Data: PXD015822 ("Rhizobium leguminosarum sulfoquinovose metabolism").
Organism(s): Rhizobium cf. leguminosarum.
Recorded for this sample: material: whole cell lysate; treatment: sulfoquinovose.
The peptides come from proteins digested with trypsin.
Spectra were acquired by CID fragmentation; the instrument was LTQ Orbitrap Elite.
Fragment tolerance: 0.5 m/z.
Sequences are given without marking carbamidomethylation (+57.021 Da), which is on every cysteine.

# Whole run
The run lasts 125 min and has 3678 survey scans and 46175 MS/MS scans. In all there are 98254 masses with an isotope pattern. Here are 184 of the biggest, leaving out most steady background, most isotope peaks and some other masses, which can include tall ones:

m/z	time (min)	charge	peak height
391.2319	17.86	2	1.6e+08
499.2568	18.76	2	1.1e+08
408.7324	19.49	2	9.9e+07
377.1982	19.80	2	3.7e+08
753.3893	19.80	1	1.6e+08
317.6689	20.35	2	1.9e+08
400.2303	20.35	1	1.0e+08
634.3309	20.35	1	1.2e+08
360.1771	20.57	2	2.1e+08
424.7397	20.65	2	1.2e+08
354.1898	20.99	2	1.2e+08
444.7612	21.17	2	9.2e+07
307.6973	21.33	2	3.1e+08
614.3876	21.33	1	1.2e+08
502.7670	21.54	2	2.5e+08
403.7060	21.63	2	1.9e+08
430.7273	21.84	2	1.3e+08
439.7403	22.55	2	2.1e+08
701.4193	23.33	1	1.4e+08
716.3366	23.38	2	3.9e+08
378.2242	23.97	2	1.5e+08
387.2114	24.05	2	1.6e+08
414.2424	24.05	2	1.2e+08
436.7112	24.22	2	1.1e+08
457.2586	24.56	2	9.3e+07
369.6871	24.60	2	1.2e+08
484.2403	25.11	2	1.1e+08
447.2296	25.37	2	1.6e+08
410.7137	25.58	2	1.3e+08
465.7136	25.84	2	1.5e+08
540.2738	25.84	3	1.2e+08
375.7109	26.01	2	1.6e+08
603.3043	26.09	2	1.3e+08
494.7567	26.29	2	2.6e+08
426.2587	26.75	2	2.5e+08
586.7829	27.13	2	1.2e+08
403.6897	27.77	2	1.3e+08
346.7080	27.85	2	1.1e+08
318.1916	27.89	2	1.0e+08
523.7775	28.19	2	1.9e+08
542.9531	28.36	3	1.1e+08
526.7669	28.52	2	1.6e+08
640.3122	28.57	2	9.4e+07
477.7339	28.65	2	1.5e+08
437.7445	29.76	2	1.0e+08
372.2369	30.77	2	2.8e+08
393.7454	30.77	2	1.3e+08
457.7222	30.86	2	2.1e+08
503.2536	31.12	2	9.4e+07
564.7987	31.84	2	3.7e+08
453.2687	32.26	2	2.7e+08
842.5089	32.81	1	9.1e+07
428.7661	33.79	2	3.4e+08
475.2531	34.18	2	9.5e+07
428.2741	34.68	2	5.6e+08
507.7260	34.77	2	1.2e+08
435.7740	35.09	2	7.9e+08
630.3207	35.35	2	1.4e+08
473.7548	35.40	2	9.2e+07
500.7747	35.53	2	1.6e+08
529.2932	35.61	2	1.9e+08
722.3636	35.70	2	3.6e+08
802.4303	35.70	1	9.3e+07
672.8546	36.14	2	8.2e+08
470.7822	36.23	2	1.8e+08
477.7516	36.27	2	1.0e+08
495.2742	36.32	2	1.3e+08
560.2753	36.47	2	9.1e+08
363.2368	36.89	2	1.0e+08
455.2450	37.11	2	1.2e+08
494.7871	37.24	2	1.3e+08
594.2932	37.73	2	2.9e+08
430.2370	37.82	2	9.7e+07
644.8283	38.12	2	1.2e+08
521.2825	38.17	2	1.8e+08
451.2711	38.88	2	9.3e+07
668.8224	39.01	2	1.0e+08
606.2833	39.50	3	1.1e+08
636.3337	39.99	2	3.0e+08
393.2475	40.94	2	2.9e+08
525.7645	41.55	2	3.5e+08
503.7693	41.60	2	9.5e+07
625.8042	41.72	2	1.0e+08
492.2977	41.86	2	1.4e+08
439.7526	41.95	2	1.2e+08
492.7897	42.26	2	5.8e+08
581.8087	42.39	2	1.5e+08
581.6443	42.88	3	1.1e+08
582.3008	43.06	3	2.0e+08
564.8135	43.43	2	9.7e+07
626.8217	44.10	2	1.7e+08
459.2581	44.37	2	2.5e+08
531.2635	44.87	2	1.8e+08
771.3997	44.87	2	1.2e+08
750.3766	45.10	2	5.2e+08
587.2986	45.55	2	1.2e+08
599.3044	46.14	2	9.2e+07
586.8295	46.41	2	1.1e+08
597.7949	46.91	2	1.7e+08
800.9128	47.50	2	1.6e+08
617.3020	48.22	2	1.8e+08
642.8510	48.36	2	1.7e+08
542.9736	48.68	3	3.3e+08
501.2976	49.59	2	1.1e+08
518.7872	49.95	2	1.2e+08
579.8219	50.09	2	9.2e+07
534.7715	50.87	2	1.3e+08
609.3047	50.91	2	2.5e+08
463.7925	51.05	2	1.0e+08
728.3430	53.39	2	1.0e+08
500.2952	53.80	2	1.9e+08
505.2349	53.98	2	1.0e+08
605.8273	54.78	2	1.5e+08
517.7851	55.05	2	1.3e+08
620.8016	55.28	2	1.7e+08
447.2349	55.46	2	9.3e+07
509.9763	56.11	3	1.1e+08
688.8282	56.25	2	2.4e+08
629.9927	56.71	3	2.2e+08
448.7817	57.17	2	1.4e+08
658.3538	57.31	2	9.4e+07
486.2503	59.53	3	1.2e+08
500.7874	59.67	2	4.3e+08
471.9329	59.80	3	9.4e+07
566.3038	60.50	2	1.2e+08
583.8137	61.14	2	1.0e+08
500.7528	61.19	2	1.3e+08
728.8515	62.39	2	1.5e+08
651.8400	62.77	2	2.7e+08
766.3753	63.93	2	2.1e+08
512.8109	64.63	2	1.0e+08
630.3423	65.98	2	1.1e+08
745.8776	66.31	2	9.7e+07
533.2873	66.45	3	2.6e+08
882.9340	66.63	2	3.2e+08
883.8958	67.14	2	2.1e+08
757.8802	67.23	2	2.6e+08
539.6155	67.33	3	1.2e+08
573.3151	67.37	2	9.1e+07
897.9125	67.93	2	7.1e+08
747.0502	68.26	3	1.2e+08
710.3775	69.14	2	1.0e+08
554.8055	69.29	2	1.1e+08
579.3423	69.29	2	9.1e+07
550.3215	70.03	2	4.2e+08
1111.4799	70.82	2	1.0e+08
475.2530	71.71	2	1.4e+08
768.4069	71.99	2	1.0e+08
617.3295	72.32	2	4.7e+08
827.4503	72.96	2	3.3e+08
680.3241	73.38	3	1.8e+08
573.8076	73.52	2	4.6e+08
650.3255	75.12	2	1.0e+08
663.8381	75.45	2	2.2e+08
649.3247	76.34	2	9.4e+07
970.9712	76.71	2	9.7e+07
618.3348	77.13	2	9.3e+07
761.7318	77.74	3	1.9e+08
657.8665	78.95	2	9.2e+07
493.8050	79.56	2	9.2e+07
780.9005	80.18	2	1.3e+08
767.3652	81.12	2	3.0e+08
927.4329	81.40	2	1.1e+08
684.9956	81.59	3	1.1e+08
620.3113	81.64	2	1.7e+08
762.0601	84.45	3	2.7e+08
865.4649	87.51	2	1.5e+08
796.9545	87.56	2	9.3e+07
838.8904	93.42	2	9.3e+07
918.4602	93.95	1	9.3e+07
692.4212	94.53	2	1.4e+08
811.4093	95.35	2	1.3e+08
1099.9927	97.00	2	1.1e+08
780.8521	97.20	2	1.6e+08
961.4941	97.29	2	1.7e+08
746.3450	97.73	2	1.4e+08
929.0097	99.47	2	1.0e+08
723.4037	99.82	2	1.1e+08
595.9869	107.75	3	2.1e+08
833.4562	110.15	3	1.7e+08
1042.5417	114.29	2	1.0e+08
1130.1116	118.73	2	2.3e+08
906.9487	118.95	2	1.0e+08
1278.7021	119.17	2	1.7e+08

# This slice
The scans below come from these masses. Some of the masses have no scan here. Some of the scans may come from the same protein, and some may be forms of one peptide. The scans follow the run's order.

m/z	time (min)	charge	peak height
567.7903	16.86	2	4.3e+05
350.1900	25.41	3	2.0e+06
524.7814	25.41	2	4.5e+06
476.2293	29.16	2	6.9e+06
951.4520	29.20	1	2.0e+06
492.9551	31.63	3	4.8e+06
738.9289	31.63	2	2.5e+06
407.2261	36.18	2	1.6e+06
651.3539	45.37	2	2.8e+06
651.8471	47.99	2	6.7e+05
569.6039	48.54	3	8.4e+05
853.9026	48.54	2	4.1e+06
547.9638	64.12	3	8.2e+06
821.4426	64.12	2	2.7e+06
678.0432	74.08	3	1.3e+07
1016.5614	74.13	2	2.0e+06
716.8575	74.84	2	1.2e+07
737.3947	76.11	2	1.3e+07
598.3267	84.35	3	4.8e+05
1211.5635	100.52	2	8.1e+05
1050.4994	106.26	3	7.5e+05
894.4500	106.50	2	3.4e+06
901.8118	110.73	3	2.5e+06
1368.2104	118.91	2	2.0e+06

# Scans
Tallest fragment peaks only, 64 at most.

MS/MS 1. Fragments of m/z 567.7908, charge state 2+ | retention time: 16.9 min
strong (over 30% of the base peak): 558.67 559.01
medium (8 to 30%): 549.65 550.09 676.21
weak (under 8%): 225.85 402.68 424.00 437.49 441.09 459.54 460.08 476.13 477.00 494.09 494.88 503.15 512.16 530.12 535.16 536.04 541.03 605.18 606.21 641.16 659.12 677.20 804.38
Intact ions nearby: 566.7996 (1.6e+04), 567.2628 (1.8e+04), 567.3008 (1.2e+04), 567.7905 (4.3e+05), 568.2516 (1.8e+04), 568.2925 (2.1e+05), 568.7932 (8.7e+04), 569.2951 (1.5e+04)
Matched peaks: y4 (476.13), y5 +E (605.18), y6 +A (676.21), y8^2+ +NK (459.54), y9^2+ +S (503.15), b5 (530.12), b4-18 (441.09), b5-18 (512.16), b6-18 (641.16), prec-18^2+ (558.67), y4 M+1 (477.00), y5 M+1 (606.21), y6 M+1 (677.20)
Sequences that fit: {"ESNKAESLTR": 0.99}
Protein: Alpha-1,4 glucan phosphorylase (HLI17_04480, A0A7Y2W3V7, Rhizobium laguerreae)

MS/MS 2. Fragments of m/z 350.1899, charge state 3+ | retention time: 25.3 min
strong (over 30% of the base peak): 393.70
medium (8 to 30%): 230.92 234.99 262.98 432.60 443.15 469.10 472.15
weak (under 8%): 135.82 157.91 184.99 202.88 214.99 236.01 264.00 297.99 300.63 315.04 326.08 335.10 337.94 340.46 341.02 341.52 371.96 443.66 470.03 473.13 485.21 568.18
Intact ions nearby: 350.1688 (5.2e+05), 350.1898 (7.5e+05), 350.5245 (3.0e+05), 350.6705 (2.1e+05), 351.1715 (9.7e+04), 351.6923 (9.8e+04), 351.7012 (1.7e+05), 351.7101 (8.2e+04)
Matched peaks: y4 (472.15), y6^2+ +WK (393.70), y7^2+ +V (443.15), a2 (234.99), b2 or y6^3+ (262.98), y4 M+1 (473.13)
Sequences that fit: {"YVWKPAER": 0.90}
Protein: Alpha-1,4 glucan phosphorylase (HLI17_04480, A0A7Y2W3V7, Rhizobium laguerreae)

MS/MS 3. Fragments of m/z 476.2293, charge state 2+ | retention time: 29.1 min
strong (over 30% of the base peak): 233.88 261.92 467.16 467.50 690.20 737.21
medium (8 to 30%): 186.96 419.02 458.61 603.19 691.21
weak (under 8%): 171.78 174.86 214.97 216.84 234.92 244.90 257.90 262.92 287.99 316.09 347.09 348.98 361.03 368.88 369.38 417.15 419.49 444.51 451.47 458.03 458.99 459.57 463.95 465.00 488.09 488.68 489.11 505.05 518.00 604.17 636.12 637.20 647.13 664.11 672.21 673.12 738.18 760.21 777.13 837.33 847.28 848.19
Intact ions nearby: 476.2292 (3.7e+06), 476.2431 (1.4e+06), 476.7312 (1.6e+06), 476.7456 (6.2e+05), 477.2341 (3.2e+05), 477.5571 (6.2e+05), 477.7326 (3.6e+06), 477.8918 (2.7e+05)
Matched peaks: y1 +R (174.86), y2 +I (287.99), y3 +E (417.15), y4 +A (488.09), y5 +D (603.19), y6 +S (690.20), y7^2+ +F (419.02), b2 +NF (261.92), b3 +S (348.98), b4 +D (463.95), b6 +AE (664.11), y6-18 (672.21), a2 (233.88), a6 (636.12), prec-18^2+ (467.16), y5 M+1 (604.17), y6 M+1 (691.21)
Sequences that fit: {"NFSDAEIR": 0.99}
Protein: a variant or close relative of Alpha-1,4 glucan phosphorylase (HLI17_04480, A0A7Y2W3V7, Rhizobium laguerreae)

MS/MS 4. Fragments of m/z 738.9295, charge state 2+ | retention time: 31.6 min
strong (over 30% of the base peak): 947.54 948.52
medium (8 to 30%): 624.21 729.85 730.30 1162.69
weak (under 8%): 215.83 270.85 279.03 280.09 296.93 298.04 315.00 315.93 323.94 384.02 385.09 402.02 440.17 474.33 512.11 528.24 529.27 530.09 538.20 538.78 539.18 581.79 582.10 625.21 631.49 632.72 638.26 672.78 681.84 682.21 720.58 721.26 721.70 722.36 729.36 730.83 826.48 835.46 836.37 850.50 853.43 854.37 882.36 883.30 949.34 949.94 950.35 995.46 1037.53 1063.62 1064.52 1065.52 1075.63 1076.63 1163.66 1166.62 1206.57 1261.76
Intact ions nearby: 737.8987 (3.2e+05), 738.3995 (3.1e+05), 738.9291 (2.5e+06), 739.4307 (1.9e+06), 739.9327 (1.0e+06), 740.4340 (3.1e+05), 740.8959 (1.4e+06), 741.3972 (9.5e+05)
Matched peaks: y6 (624.21), y9 +PII (947.54), y10 +K (1075.63), y10^2+ (538.20), y11 +S (1162.69), y11^2+ (581.79), y12^2+ +V (631.49), b3 +NTV (315.00), b4 +S (402.02), b5 +K (530.09), b8 +PII (853.43), b3-18 (296.93), b4-18 (384.02), prec-18^2+ (729.85), y6 M+1 (625.21), b8 M+1 (854.37), y9 M+1 (948.52), y10 M+1 (1076.63), y11 M+1 (1163.66)
Sequences that fit: {"NTVSKPIIPSPAPR": 0.99}
Protein: Alpha-1,4 glucan phosphorylase (HLI17_04480, A0A7Y2W3V7, Rhizobium laguerreae)

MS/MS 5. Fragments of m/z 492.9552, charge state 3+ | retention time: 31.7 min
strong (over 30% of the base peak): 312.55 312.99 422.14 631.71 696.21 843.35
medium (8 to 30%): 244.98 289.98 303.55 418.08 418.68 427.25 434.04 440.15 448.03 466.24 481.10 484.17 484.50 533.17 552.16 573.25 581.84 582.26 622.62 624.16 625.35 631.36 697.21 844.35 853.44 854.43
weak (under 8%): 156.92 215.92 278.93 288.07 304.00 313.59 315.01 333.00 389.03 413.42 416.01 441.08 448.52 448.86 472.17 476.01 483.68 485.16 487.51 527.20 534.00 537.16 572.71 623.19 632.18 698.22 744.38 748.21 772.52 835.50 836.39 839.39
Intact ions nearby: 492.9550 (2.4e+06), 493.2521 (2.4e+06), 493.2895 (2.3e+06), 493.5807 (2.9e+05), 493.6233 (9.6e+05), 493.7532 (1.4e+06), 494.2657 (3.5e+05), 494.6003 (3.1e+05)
The same neutral mass as scan 4, in a different charge state and at about the same time. Shared peaks include scan 4's b3, b8, y6, y11^2+ and y12^2+.
Matched peaks: y4 (440.15), y5 +S (527.20), y6 +P (624.16), y6^2+ (312.55), y11^2+ (582.26), y12^2+ +V (631.71), b2 +NT (215.92), b3 +V (315.01), b8 (853.44), b8^2+ (427.25), y4-18 (422.14), y4 M+1 (441.08), y6 M+1 (625.35), b8 M+1 (854.43)
Sequences that fit: {"NTVSKPIIPSPAPR": 0.90}
Protein: Alpha-1,4 glucan phosphorylase (HLI17_04480, A0A7Y2W3V7, Rhizobium laguerreae)

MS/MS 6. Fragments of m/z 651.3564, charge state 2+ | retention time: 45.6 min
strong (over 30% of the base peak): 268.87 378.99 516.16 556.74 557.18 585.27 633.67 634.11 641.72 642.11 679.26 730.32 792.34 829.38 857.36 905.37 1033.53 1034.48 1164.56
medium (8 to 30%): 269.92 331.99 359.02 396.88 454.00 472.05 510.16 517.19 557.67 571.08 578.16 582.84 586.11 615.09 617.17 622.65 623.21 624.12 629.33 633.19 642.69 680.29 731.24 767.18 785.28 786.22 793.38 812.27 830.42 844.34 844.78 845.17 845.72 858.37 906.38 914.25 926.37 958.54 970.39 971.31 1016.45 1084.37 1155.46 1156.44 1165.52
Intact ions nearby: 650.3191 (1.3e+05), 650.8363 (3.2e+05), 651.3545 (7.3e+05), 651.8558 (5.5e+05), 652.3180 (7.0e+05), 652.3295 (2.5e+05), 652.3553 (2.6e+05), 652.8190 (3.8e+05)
Matched peaks: y3 +NAK (331.99), y5 +AI (516.16), y6 +Y (679.26), y7 +I (792.34), y8 +I (905.37), y9 +Q (1033.53), y10 +M (1164.56), y10^2+ (582.84), b2 +HM (268.87), b4 +QI (510.16), b5 +I (623.21), b6 +Y (786.22), b7 +A (857.36), b8 +I (970.39), b9 +N (1084.37), b10 +A (1155.46), y9-17 (1016.45), b3-18 (378.99), y7^2+ or b3 (396.88), prec-18^2+ (642.11), y5 M+1 (517.19), b5 M+1 (624.12), y6 M+1 (680.29), y7 M+1 (793.38), b7 M+1 (858.37), y8 M+1 (906.38), b8 M+1 (971.31), y9 M+1 (1034.48), b10 M+1 (1156.44), y10 M+1 (1165.52)
Sequences that fit: {"HMQIIYAINAK": 0.99}
Protein: Alpha-1,4 glucan phosphorylase (HLI17_04480, A0A7Y2W3V7, Rhizobium laguerreae)

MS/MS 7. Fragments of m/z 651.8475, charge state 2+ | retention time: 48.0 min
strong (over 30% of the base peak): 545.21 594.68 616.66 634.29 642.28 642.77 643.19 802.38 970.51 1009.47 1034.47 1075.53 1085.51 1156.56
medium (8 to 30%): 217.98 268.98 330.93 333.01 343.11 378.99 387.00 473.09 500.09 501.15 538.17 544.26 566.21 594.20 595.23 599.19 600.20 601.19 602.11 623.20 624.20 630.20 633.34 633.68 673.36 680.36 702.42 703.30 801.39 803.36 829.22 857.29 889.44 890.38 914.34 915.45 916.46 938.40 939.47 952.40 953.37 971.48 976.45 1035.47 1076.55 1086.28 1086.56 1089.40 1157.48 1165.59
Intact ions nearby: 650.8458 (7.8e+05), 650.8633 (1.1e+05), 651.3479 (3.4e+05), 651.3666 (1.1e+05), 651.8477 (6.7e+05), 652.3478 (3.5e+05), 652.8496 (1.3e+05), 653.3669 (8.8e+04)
Against scan 6, the neutral mass is about 0.98 Da heavier. Shared peaks include scan 6's b2, b5, b7 and b8.
Matched peaks: y2 +AK (217.98), y3 +N[+0.9840] (333.01), y6 +YAI (680.36), y9 +QII (1034.47), y10 +M (1165.59), b2 +HM (268.98), b5 +QII (623.20), b7 +YA (857.29), b8 +I (970.51), b9 +N[+0.9840] (1085.51), b10 +A (1156.56), y8-17 (889.44), b8-18 (952.40), b8-17 (953.37), prec-18^2+ (642.77), b8 M+1 (971.48), y9 M+1 (1035.47), b10 M+1 (1157.48)
Sequences that fit: {"HMQIIYAIN[+0.9840]AK": 0.98}
Protein: Alpha-1,4 glucan phosphorylase (HLI17_04480, A0A7Y2W3V7, Rhizobium laguerreae)

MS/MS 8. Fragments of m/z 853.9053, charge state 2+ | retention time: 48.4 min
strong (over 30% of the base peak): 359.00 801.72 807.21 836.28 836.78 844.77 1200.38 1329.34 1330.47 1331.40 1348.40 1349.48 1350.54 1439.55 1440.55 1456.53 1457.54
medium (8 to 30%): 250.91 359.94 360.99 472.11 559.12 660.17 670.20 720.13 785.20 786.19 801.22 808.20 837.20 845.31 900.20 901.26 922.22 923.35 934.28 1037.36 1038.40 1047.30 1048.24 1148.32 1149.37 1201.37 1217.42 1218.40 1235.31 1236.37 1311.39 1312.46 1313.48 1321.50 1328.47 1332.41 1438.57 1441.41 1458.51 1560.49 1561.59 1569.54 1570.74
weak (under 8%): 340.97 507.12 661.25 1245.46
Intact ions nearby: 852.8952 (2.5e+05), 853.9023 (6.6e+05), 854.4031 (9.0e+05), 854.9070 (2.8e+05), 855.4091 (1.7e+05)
Matched peaks: y3 +PDK (359.00), y4 +L (472.11), y5 +S (559.12), y6 +T (660.17), y7 +F (807.21), y8 +D (922.22), y9 +D (1037.36), y10 +Y (1200.38), y11 +Q (1328.47), y12 +Q (1456.53), y13 +L (1569.54), b2 +HL (250.91), b4 +QQ (507.12), b5 +Y (670.20), b6 +D (785.20), b7 +D (900.20), b8 +F (1047.30), b9 +T (1148.32), b10 +S (1235.31), b11 +L (1348.40), b13 +PD (1560.49), y3-18 (340.97), y11-17 (1311.39), y12-18 (1438.57), b3-18 (360.99), b10-18 (1217.42), b10-17 (1218.40), b11-18 (1330.47), prec-18^2+ (844.77), y3 M+1 (359.94), y6 M+1 (661.25), b6 M+1 (786.19), y7 M+1 (808.20), b7 M+1 (901.26), y8 M+1 (923.35), y9 M+1 (1038.40), b9 M+1 (1149.37), y10 M+1 (1201.37), b10 M+1 (1236.37), y11-17 M+1 (1312.46), b11-18 M+1 (1331.40), b11 M+1 (1349.48), y12 M+1 (1457.54), b13 M+1 (1561.59), y13 M+1 (1570.74)
Sequences that fit: {"HLQQYDDFTSLPDK": 0.99}
Protein: Alpha-1,4 glucan phosphorylase (HLI17_04480, A0A7Y2W3V7, Rhizobium laguerreae)

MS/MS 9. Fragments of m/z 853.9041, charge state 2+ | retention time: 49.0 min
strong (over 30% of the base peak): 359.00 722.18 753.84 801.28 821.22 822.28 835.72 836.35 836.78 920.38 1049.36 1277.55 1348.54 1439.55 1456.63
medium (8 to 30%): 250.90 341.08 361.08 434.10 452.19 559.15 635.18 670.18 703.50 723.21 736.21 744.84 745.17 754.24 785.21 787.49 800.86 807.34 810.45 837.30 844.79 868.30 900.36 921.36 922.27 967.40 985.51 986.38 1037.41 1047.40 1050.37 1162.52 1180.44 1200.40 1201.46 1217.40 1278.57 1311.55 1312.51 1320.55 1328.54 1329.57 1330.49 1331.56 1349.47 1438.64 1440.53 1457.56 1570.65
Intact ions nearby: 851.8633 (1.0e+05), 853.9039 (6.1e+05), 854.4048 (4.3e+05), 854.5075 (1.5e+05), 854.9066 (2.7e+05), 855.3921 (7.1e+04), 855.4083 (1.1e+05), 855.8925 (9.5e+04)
Same precursor as scan 8. Shared peaks include scan 8's b11, y3, y5, y7, y9, y10, y11 and y12.
Matched peaks: y3 +PDK (359.00), y5 +SL (559.15), y7 +FT (807.34), y9 +DD (1037.41), y10 +Y (1200.40), y11 +Q (1328.54), y12 +Q (1456.63), b5 (670.18), b6 +D (785.21), b7 +D (900.36), b8 +F (1047.40), b11 +TSL (1348.54), y3-18 (341.08), y12-17 (1439.55), b3-18 (361.08), b10-18 (1217.40), b11-18 (1330.49), b11-17 (1331.56), a11 (1320.55), prec-18^2+ (844.79), y10 M+1 (1201.46), y11 M+1 (1329.57), b11 M+1 (1349.47), y12-17 M+1 (1440.53), y12 M+1 (1457.56)
Sequences that fit: {"HLQQYDDFTSLPDK": 0.99}
Protein: Alpha-1,4 glucan phosphorylase (HLI17_04480, A0A7Y2W3V7, Rhizobium laguerreae)

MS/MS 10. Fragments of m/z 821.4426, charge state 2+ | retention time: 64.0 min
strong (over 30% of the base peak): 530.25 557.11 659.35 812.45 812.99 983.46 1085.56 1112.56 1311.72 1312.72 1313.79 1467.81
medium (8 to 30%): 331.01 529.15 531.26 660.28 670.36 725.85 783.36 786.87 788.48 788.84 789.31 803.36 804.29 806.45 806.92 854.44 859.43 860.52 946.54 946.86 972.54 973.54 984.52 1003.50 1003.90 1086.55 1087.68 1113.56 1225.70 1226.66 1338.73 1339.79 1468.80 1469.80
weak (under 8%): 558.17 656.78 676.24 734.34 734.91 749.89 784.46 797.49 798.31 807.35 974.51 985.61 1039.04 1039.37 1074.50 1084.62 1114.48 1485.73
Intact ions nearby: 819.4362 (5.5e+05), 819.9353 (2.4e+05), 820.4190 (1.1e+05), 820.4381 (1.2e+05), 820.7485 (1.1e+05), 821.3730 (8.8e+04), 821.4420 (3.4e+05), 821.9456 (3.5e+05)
Matched peaks: y4 (530.25), y5 +E (659.35), y6 +E (788.48), y7 +A (859.43), y8 +L (972.54), y9 +I (1085.56), y11 +PE (1311.72), y12 +R (1467.81), b5 (557.11), b6 +I (670.36), b7 +L (783.36), b8 +A (854.44), b9 +E (983.46), b10 +E (1112.56), b11 +I (1225.70), b12 +I (1338.73), a10 (1084.62), prec-18^2+ (812.45), y4 M+1 (531.26), b5 M+1 (558.17), y5 M+1 (660.28), b7 M+1 (784.46), y7 M+1 (860.52), y8 M+1 (973.54), b9 M+1 (984.52), y9 M+1 (1086.55), b10 M+1 (1113.56), b11 M+1 (1226.66), y11 M+1 (1312.72), b12 M+1 (1339.79), y12 M+1 (1468.80)
Sequences that fit: {"SSRPEILAEEIIER": 0.99}
Protein: Alpha-1,4 glucan phosphorylase (HLI17_04480, A0A7Y2W3V7, Rhizobium laguerreae)

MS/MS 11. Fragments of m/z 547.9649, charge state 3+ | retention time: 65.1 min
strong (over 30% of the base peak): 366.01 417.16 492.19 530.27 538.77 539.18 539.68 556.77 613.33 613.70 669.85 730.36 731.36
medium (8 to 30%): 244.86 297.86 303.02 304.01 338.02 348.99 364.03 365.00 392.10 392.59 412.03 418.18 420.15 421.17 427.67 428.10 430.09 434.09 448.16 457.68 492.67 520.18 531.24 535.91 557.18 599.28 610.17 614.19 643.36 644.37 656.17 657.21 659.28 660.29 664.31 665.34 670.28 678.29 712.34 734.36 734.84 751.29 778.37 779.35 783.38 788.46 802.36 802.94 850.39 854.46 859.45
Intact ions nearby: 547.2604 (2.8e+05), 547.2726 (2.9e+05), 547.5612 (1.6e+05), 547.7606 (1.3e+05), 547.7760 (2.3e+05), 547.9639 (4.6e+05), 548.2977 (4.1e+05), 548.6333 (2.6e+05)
The same neutral mass as scan 10, at another charge. Shared peaks include scan 10's b5, b6, b7, b8, y4, y5, y6 and y7.
Matched peaks: y2 +ER (304.01), y3 +I (417.16), y4 +I (530.27), y5 +E (659.28), y6 +E (788.46), y7 +A (859.45), y7^2+ (430.09), b5 (557.18), b6 +I (670.28), b7 +L (783.38), b7^2+ (392.10), b8 +A (854.46), b8^2+ (427.67), b9^2+ +E (492.19), b10^2+ +E (556.77), b11^2+ +I (613.33), b12^2+ +I (669.85), b5-18 (539.18), y12^2+ or b13^2+ (734.36), y3 M+1 (418.18), y4 M+1 (531.24), y5 M+1 (660.29)
Sequences that fit: {"SSRPEILAEEIIER": 0.99}
Protein: Alpha-1,4 glucan phosphorylase (HLI17_04480, A0A7Y2W3V7, Rhizobium laguerreae)

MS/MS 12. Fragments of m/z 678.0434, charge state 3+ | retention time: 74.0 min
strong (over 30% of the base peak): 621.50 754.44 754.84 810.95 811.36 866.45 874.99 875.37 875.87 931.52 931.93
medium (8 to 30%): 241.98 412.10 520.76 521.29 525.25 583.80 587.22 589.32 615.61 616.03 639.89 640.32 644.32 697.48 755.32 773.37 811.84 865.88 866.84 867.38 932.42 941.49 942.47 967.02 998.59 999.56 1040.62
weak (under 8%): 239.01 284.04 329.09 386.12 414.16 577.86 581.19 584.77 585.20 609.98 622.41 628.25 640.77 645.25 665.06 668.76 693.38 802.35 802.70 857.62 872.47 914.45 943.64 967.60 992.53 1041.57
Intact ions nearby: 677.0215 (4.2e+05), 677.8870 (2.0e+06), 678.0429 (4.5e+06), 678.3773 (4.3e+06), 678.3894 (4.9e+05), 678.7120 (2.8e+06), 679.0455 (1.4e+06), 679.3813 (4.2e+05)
Matched peaks: y5 (587.22), y7 +SV (773.37), y8 +V (872.47), y10 +PA (1040.62), y10^2+ (520.76), y11^2+ +H (589.32), y12^2+ +T (639.89), y13^2+ +D (697.48), y14^2+ +N (754.84), y15^2+ +L (810.95), y16^2+ +Q (875.37), y16^3+ (583.80), y17^2+ +I (931.52), y18^2+ +A (967.02), b3 +VAI (284.04), b4 +Q (412.10), b5 +L (525.25), b9 (992.53), y10 M+1 (1041.57)
Sequences that fit: {"VAIQLNDTHPAVSVAELVR": 0.99}
Protein: Alpha-1,4 glucan phosphorylase (HLI17_04480, A0A7Y2W3V7, Rhizobium laguerreae)

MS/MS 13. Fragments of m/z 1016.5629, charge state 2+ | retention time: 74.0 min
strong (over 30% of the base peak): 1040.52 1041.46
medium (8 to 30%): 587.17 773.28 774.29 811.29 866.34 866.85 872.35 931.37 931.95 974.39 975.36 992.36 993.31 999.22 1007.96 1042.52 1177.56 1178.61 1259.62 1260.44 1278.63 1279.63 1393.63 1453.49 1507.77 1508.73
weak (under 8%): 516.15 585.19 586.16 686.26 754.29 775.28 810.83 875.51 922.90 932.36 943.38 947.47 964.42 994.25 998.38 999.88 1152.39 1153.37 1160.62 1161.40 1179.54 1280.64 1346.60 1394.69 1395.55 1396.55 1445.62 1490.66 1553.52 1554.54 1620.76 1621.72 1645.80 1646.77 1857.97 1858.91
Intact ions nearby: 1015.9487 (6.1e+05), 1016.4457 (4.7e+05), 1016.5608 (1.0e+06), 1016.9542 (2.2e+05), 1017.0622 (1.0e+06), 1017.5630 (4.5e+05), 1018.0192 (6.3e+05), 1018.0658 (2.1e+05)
The same neutral mass as scan 12, in a different charge state and at about the same time. Recurring here: scan 12's b9, y5, y7, y8, y10, y15^2+ and y17^2+.
Matched peaks: y4 (516.15), y5 +A (587.17), y6 +V (686.26), y7 +S (773.28), y8 +V (872.35), y9 +A (943.38), y10 +P (1040.52), y11 +H (1177.56), y12 +T (1278.63), y13 +D (1393.63), y14 +N (1507.77), y15 +L (1620.76), y15^2+ (811.29), y17^2+ +IQ (931.37), b7 (754.29), b9 +TH (992.36), b12 +PAV (1259.62), b13 +S (1346.60), b14 +V (1445.62), b16 +AE (1645.80), b18 +LV (1857.97), y14-17 (1490.66), b9-18 (974.39), b9-17 (975.36), a9 (964.42), y7 M+1 (774.29), b9 M+1 (993.31), y10 M+1 (1041.46), y11 M+1 (1178.61), b12 M+1 (1260.44), y12 M+1 (1279.63), y13 M+1 (1394.69), y14 M+1 (1508.73), y15 M+1 (1621.72), b16 M+1 (1646.77), b18 M+1 (1858.91)
Sequences that fit: {"VAIQLNDTHPAVSVAELVR": 0.99}
Protein: Alpha-1,4 glucan phosphorylase (HLI17_04480, A0A7Y2W3V7, Rhizobium laguerreae)

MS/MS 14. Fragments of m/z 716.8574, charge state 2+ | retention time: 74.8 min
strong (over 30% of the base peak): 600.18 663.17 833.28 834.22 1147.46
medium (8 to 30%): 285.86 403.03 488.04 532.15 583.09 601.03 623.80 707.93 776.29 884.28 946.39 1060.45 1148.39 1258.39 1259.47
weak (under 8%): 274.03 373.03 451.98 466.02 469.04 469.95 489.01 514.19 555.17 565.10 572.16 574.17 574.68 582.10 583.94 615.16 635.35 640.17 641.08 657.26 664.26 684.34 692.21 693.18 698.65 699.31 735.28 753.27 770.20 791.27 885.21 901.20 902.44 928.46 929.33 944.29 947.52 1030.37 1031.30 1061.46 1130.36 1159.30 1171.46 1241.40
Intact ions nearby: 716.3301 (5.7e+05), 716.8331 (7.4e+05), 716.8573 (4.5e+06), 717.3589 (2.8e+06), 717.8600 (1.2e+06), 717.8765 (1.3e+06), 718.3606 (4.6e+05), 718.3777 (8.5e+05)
Matched peaks: y2 +VR (274.03), y3 +E (403.03), y4 +E (532.15), y5 +M (663.17), y6 +L (776.29), y7 +G (833.28), y8 +L (946.39), y9 +N (1060.45), y10 +S (1147.46), y10^2+ (574.17), y11^2+ +V (623.80), b3 +DAV (285.86), b4 +S (373.03), b6 +NL (600.18), b7 +G (657.26), b8 +L (770.20), b9 +M (901.20), b10 +E (1030.37), b11 +E (1159.30), b12 +V (1258.39), y4-18 (514.19), y8-17 (929.33), y10-17 (1130.36), b5-18 (469.04), b6-18 (582.10), b6-17 (583.09), b7-17 (640.17), b8-17 (753.27), b9-17 (884.28), b12-17 (1241.40), a6 (572.16), prec-18^2+ (707.93), b6-17 M+1 (583.94), b6 M+1 (601.03), y5 M+1 (664.26), y7 M+1 (834.22), b9-17 M+1 (885.21), y8 M+1 (947.52), b10 M+1 (1031.30), y9 M+1 (1061.46), y10 M+1 (1148.39), b12 M+1 (1259.47)
Sequences that fit: {"DAVSNLGLMEEVR": 0.99}
Protein: Alpha-1,4 glucan phosphorylase (HLI17_04480, A0A7Y2W3V7, Rhizobium laguerreae)

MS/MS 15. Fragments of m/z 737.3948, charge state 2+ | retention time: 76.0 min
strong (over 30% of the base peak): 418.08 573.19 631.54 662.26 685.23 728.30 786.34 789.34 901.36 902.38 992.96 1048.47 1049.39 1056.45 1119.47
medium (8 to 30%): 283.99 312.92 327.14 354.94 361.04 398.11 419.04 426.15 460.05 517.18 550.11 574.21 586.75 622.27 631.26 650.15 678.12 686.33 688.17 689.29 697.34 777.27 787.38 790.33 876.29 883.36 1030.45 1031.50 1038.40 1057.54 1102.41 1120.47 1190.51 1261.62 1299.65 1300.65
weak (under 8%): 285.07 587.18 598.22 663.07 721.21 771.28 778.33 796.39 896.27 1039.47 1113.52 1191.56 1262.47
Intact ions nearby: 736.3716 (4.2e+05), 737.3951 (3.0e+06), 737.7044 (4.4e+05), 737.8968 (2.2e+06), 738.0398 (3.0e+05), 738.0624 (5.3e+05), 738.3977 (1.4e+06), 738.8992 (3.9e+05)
Matched peaks: y2 +WR (361.04), y3 +G (418.08), y4 +V (517.18), y6 +PA (685.23), y7 +T (786.34), y8 +D (901.36), y9 +F (1048.47), y10 +A (1119.47), y11 +A (1190.51), y12 +A (1261.62), y12^2+ (631.54), b3 +VIA (283.99), b5 +AA (426.15), b6 +F (573.19), b7 +D (688.17), b8 +T (789.34), b11 +PAV (1056.45), b12 +G (1113.52), b13 +W (1299.65), y8-18 (883.36), y9-18 (1030.45), y10-17 (1102.41), b8-18 (771.28), b11-18 (1038.40), a4 (327.14), a5 (398.11), prec-18^2+ (728.30), y3 M+1 (419.04), b6 M+1 (574.21), y6 M+1 (686.33), b7 M+1 (689.29), y7 M+1 (787.38), b8 M+1 (790.33), y8 M+1 (902.38), y9-18 M+1 (1031.50), y9 M+1 (1049.39), b11 M+1 (1057.54), y10 M+1 (1120.47), y11 M+1 (1191.56), y12 M+1 (1262.47), b13 M+1 (1300.65)
Sequences that fit: {"VIAAAFDTPAVGWR": 0.99}
Protein: Alpha-1,4 glucan phosphorylase (HLI17_04480, A0A7Y2W3V7, Rhizobium laguerreae)

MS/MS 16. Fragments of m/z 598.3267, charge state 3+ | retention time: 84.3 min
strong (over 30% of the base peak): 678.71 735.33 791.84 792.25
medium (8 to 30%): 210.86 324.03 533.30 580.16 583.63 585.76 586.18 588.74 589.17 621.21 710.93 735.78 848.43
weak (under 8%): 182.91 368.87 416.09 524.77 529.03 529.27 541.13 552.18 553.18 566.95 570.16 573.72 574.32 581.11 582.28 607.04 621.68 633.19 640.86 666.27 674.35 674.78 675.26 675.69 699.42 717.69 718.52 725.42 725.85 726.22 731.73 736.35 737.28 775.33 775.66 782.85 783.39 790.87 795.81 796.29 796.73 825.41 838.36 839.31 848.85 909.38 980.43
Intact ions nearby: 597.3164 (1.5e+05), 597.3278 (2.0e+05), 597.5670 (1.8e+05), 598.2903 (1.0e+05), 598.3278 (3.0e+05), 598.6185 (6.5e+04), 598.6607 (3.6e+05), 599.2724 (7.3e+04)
Matched peaks: y4 (416.09), y5 +I (529.27), y6 +H (666.27), y8 +GD (838.36), y9 +A (909.38), y11^2+ +FN (585.76), y12^2+ +A (621.21), y13^2+ +D (678.71), y14^2+ +L (735.33), y15^2+ +L (791.84), y16^2+ +I (848.43), b2 +PI (210.86), b3 +L (324.03), b5 +LD (552.18), b14^2+ (717.69), a2 (182.91)
Sequences that fit: {"PILLDAFNAGDHIGALR": 0.99}
Protein: Alpha-1,4 glucan phosphorylase (HLI17_04480, A0A7Y2W3V7, Rhizobium laguerreae)

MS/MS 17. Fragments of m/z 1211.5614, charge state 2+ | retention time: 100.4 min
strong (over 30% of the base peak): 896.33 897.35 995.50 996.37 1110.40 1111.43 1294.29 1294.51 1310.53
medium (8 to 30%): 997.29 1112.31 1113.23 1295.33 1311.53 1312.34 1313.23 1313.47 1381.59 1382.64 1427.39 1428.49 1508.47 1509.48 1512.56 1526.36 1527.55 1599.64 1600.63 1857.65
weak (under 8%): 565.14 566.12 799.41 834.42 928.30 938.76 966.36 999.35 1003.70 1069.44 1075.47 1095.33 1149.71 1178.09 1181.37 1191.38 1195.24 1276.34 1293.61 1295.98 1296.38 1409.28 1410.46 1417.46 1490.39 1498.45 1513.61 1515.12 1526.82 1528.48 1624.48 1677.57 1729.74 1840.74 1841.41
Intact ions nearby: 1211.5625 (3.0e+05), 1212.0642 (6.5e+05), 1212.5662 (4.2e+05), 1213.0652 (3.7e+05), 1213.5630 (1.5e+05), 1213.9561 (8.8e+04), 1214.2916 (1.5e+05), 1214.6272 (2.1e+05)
Matched peaks: y5 (565.14), y7 +AY (799.41), y8 +P (896.33), y9 +V (995.50), y10 +D (1110.40), y12 +TV (1310.53), y13 +A (1381.59), y14 +M (1512.56), y15 +S (1599.64), b10 (1112.31), b13 +TVD (1427.39), b17 (1857.65), y12-17 (1293.61), b10-17 (1095.33), b12-18 (1294.51), b14-18 (1508.47), b14-17 (1509.48), b16-17 (1677.57), a14 (1498.45), y8 M+1 (897.35), y10 M+1 (1111.43), b10 M+1 (1113.23), b12-18 M+1 (1295.33), y12 M+1 (1311.53), b13 M+1 (1428.49), y14 M+1 (1513.61), y15 M+1 (1600.63)
Sequences that fit: {"LAACFMESMATVDVPAYGYGIR": 0.90}
Protein: Alpha-1,4 glucan phosphorylase (HLI17_04480, A0A7Y2W3V7, Rhizobium laguerreae)

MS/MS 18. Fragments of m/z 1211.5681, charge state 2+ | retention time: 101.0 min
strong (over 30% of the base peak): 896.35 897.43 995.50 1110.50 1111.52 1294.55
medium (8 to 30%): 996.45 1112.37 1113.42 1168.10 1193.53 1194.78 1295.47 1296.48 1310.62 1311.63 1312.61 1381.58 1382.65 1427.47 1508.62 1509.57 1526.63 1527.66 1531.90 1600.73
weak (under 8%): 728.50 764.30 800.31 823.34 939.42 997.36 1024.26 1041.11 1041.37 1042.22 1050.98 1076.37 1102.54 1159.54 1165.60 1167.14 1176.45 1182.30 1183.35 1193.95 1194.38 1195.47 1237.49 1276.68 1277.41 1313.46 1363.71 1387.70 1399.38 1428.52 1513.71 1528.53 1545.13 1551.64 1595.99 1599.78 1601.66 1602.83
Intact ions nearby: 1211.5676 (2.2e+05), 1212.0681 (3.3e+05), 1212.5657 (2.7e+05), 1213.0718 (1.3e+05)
The same precursor as scan 17. Shared peaks include scan 17's b10, b13, y8, y9, y10, y12, y13 and y15.
Matched peaks: y8 (896.35), y9 +V (995.50), y10 +D (1110.50), y12 +TV (1310.62), y13 +A (1381.58), y15 +SM (1599.78), y15^2+ (800.31), b7 (823.34), b9 +SM (1041.37), b10 +A (1112.37), b13 +TVD (1427.47), b14 +V (1526.63), y13-18 (1363.71), b11-18 (1195.47), b12-18 (1294.55), b14-18 (1508.62), y8 M+1 (897.43), y9 M+1 (996.45), y10 M+1 (1111.52), b12-18 M+1 (1295.47), y12 M+1 (1311.63), y13 M+1 (1382.65), b13 M+1 (1428.52), b14-18 M+1 (1509.57), b14 M+1 (1527.66)
Sequences that fit: {"LAACFMESMATVDVPAYGYGIR": 0.90}
Protein: Alpha-1,4 glucan phosphorylase (HLI17_04480, A0A7Y2W3V7, Rhizobium laguerreae)

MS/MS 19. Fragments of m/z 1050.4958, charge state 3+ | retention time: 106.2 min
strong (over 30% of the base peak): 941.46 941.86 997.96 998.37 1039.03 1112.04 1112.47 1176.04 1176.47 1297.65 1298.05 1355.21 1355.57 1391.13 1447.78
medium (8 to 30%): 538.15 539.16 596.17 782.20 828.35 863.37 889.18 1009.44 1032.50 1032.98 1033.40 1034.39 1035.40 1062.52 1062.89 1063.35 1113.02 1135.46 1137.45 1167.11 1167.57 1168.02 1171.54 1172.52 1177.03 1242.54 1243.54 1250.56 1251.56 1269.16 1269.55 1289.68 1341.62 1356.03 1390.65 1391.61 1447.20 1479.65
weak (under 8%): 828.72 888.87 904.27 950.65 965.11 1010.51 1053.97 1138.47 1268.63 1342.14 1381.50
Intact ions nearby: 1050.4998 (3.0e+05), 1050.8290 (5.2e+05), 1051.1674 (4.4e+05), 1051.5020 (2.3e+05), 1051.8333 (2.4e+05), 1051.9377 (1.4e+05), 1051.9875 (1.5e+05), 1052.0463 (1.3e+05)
Matched peaks: y6 (863.37), y8 +GN (1034.39), y9 +H (1171.54), y10 +A (1242.54), y11 +L (1355.57), y13^2+ +NW (828.35), y15^2+ +PE (941.86), y16^2+ +L (997.96), y17^2+ +E (1062.52), y18^2+ +V (1112.47), y19^2+ +Q (1176.47), y20^2+ +W (1269.55), y21^2+ +G (1297.65), y22^2+ +D (1355.21), y23^2+ +A (1391.13), y24^2+ +L (1447.20), y24^3+ (965.11), b11 (1268.63), y19-18^2+ (1167.11), y23-18^2+ (1381.50), b5-18 (538.15), b7-17 (782.20), b9-17 (1009.44), b10-18 (1137.45), b11-18 (1250.56), b15-18^2+ (888.87), b20-17^2+ or b20-18^2+ (1135.46), b23-17^2+ or b23-18^2+ (1341.62), b25-17^2+ or b25-18^2+ (1479.65), b9-17 M+1 (1010.51), y8 M+1 (1035.40), y9 M+1 (1172.52), y10 M+1 (1243.54)
Sequences that fit: {"QQLADGWQVELPENWLAHGNPWEFER": 0.99}
Protein: Alpha-1,4 glucan phosphorylase (HLI17_04480, A0A7Y2W3V7, Rhizobium laguerreae)

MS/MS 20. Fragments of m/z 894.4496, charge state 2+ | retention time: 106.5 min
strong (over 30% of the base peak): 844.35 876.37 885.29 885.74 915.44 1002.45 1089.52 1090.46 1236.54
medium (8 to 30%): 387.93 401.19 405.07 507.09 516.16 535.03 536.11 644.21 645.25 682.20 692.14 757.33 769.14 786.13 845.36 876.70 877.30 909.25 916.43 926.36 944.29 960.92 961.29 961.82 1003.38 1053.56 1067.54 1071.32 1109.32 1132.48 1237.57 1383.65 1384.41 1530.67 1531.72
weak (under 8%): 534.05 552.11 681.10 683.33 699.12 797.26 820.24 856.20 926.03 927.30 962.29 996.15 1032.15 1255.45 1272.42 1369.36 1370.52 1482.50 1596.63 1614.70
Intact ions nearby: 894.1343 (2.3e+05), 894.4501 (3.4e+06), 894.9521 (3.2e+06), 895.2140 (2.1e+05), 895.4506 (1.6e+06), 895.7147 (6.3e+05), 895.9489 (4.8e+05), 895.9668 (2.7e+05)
Matched peaks: y3 +ILR (401.19), y4 +D (516.16), y5 +Q (644.21), y6 +L (757.33), y7 +S (844.35), y8 +A (915.44), y9 +S (1002.45), y10 +S (1089.52), y11 +F (1236.54), y12 +F (1383.65), y13 +F (1530.67), b3 +QEF (405.07), b4 +F (552.11), b5 +F (699.12), b6 +S (786.13), b8 +SA (944.29), b11 +SLQ (1272.42), b3-17 (387.93), b4-18 (534.05), b4-17 (535.03), b5-18 (681.10), b5-17 (682.20), b6-17 (769.14), b7-17 (856.20), b8-18 (926.36), b11-17 (1255.45), b12-18 (1369.36), b13-18 (1482.50), b14-17 (1596.63), prec-18^2+ (885.29), b4-17 M+1 (536.11), y5 M+1 (645.25), b5-17 M+1 (683.33), y7 M+1 (845.36), y8 M+1 (916.43), y9 M+1 (1003.38), y10 M+1 (1090.46), y11 M+1 (1237.57)
Sequences that fit: {"QEFFFSSASLQDILR": 0.99}
Protein: Alpha-1,4 glucan phosphorylase (HLI17_04480, A0A7Y2W3V7, Rhizobium laguerreae)

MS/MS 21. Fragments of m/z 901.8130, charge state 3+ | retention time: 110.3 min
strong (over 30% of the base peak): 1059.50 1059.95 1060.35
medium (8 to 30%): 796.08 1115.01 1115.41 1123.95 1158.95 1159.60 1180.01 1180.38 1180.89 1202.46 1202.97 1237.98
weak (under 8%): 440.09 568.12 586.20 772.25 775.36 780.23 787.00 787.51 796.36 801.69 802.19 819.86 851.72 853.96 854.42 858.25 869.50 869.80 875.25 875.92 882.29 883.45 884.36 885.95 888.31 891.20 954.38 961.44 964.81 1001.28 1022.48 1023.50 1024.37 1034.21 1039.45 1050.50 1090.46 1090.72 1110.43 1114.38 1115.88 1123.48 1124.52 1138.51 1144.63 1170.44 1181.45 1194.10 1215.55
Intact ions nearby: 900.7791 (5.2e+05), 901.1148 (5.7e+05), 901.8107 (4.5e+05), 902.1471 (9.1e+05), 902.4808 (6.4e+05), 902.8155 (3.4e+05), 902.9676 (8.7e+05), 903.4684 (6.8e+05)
Matched peaks: y10 (1023.50), y11 +F (1170.44), y18^2+ (954.38), y20^2+ +PI (1059.95), y21^2+ +Q (1123.95), y22^2+ +A (1159.60), y23^2+ +S (1202.97), b5 (586.20), b7 +PI (796.36), b21^2+ (1144.63), y21-17^2+ or y21-18^2+ (1115.01)
Sequences that fit: {"LWSAQPIDPILLDAFNAGDHIGALR": 0.90}
Protein: Alpha-1,4 glucan phosphorylase (HLI17_04480, A0A7Y2W3V7, Rhizobium laguerreae)

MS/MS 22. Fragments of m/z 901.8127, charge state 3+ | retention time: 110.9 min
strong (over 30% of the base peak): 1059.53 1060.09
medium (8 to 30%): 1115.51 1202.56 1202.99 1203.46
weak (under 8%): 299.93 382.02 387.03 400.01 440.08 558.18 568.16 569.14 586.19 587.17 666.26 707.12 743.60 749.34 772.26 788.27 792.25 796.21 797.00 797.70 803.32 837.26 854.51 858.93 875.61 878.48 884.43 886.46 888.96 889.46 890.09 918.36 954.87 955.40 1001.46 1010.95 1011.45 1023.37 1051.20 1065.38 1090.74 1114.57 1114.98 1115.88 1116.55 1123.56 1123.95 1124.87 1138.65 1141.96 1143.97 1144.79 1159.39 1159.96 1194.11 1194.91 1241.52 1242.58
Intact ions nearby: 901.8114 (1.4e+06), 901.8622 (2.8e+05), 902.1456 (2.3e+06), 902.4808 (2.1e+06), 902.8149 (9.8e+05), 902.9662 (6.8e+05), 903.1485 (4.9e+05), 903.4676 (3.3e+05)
Same precursor as scan 21. Recurring here: scan 21's b5, b7, y20^2+, y21^2+ and y23^2+.
Matched peaks: y6 (666.26), y20^2+ (1059.53), y21^2+ +Q (1123.56), y23^2+ +SA (1202.99), b2 +LW (299.93), b5 +SAQ (586.19), b7 +PI (796.21), y21-18^2+ (1114.57), y21-17^2+ (1115.51), b4-18 (440.08), b5-18 (568.16), b5-18 M+1 (569.14), b5 M+1 (587.17)
Sequences that fit: {"LWSAQPIDPILLDAFNAGDHIGALR": 0.90}
Protein: Alpha-1,4 glucan phosphorylase (HLI17_04480, A0A7Y2W3V7, Rhizobium laguerreae)

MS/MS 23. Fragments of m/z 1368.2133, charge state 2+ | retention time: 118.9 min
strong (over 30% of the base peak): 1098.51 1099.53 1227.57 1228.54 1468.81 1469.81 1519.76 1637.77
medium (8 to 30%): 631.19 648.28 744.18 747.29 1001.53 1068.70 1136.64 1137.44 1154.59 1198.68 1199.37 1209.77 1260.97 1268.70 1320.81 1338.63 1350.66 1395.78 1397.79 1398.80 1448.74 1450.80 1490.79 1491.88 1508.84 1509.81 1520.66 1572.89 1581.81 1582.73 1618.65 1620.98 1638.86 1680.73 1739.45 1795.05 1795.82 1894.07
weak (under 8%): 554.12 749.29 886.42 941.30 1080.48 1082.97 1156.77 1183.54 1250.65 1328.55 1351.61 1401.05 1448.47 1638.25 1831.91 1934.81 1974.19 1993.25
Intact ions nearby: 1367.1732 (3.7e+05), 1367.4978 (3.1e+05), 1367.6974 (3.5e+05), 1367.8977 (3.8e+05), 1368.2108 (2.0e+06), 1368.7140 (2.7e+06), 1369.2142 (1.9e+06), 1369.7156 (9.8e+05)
Matched peaks: y7 (631.19), y8 +L (744.18), y10 +AA (886.42), y11 +D (1001.53), y12 +P (1098.51), y13 +E (1227.57), y15 +GL (1397.79), y16 +A (1468.81), y17 +I (1581.81), y18 +V (1680.73), y19 +N (1795.05), y20 +V (1894.07), y23^2+ +GVD (1082.97), y25^2+ +SL (1183.54), b10 (941.30), b12 +NV (1154.59), b14 +IA (1338.63), b15 +G (1395.78), b16 +L (1508.84), b17 +E (1637.77), y12-18 (1080.48), y16-18 (1450.80), b12-18 (1136.64), b12-17 (1137.44), b13-17 (1250.65), b14-18 (1320.81), b16-18 (1490.79), b17-17 (1620.98), b19-18 (1831.91), b21-18 (1974.19), y12 M+1 (1099.53), y15 M+1 (1398.80), b16 M+1 (1509.81), y17 M+1 (1582.73)
Sequences that fit: {"DALASLGVDVNVIAGLEPDAALGN[+0.9840]GGLGR": 0.90}
Protein: Alpha-1,4 glucan phosphorylase (HLI17_04480, A0A7Y2W3V7, Rhizobium laguerreae)

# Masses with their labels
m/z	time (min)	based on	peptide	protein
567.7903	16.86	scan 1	ESNKAESLTR	Alpha-1,4 glucan phosphorylase (A0A7Y2W3V7)
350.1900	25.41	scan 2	YVWKPAER	Alpha-1,4 glucan phosphorylase (A0A7Y2W3V7)
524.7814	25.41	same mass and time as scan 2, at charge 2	YVWKPAER	Alpha-1,4 glucan phosphorylase (A0A7Y2W3V7)
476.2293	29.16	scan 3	NFSDAEIR	a variant or close relative of Alpha-1,4 glucan phosphorylase (A0A7Y2W3V7)
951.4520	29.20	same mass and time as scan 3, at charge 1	NFSDAEIR	a variant or close relative of Alpha-1,4 glucan phosphorylase (A0A7Y2W3V7)
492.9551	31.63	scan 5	NTVSKPIIPSPAPR	Alpha-1,4 glucan phosphorylase (A0A7Y2W3V7)
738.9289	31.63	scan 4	NTVSKPIIPSPAPR	Alpha-1,4 glucan phosphorylase (A0A7Y2W3V7)
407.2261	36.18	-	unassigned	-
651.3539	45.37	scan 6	HMQIIYAINAK	Alpha-1,4 glucan phosphorylase (A0A7Y2W3V7)
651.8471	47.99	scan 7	HMQIIYAIN[+0.9840]AK	Alpha-1,4 glucan phosphorylase (A0A7Y2W3V7)
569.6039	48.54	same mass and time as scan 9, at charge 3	HLQQYDDFTSLPDK	Alpha-1,4 glucan phosphorylase (A0A7Y2W3V7)
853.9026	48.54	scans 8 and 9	HLQQYDDFTSLPDK	Alpha-1,4 glucan phosphorylase (A0A7Y2W3V7)
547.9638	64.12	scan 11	SSRPEILAEEIIER	Alpha-1,4 glucan phosphorylase (A0A7Y2W3V7)
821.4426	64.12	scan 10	SSRPEILAEEIIER	Alpha-1,4 glucan phosphorylase (A0A7Y2W3V7)
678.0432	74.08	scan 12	VAIQLNDTHPAVSVAELVR	Alpha-1,4 glucan phosphorylase (A0A7Y2W3V7)
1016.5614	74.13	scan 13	VAIQLNDTHPAVSVAELVR	Alpha-1,4 glucan phosphorylase (A0A7Y2W3V7)
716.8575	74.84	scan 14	DAVSNLGLMEEVR	Alpha-1,4 glucan phosphorylase (A0A7Y2W3V7)
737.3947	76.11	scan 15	VIAAAFDTPAVGWR	Alpha-1,4 glucan phosphorylase (A0A7Y2W3V7)
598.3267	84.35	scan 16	PILLDAFNAGDHIGALR	Alpha-1,4 glucan phosphorylase (A0A7Y2W3V7)
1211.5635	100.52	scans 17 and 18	LAACFMESMATVDVPAYGYGIR	Alpha-1,4 glucan phosphorylase (A0A7Y2W3V7)
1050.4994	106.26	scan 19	QQLADGWQVELPENWLAHGNPWEFER	Alpha-1,4 glucan phosphorylase (A0A7Y2W3V7)
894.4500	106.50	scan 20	QEFFFSSASLQDILR	Alpha-1,4 glucan phosphorylase (A0A7Y2W3V7)
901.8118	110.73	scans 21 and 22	LWSAQPIDPILLDAFNAGDHIGALR	Alpha-1,4 glucan phosphorylase (A0A7Y2W3V7)
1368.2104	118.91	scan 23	DALASLGVDVNVIAGLEPDAALGN[+0.9840]GGLGR	Alpha-1,4 glucan phosphorylase (A0A7Y2W3V7)

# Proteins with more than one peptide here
- Scans 1, 2, 3, 4, 5, 6, 7, 8, 9, 10, 11, 12, 13, 14, 15, 16, 17, 18, 19, 20, 21, 22 and 23: 16 peptides of Alpha-1,4 glucan phosphorylase (HLI17_04480, A0A7Y2W3V7, Rhizobium laguerreae) or of its close relatives.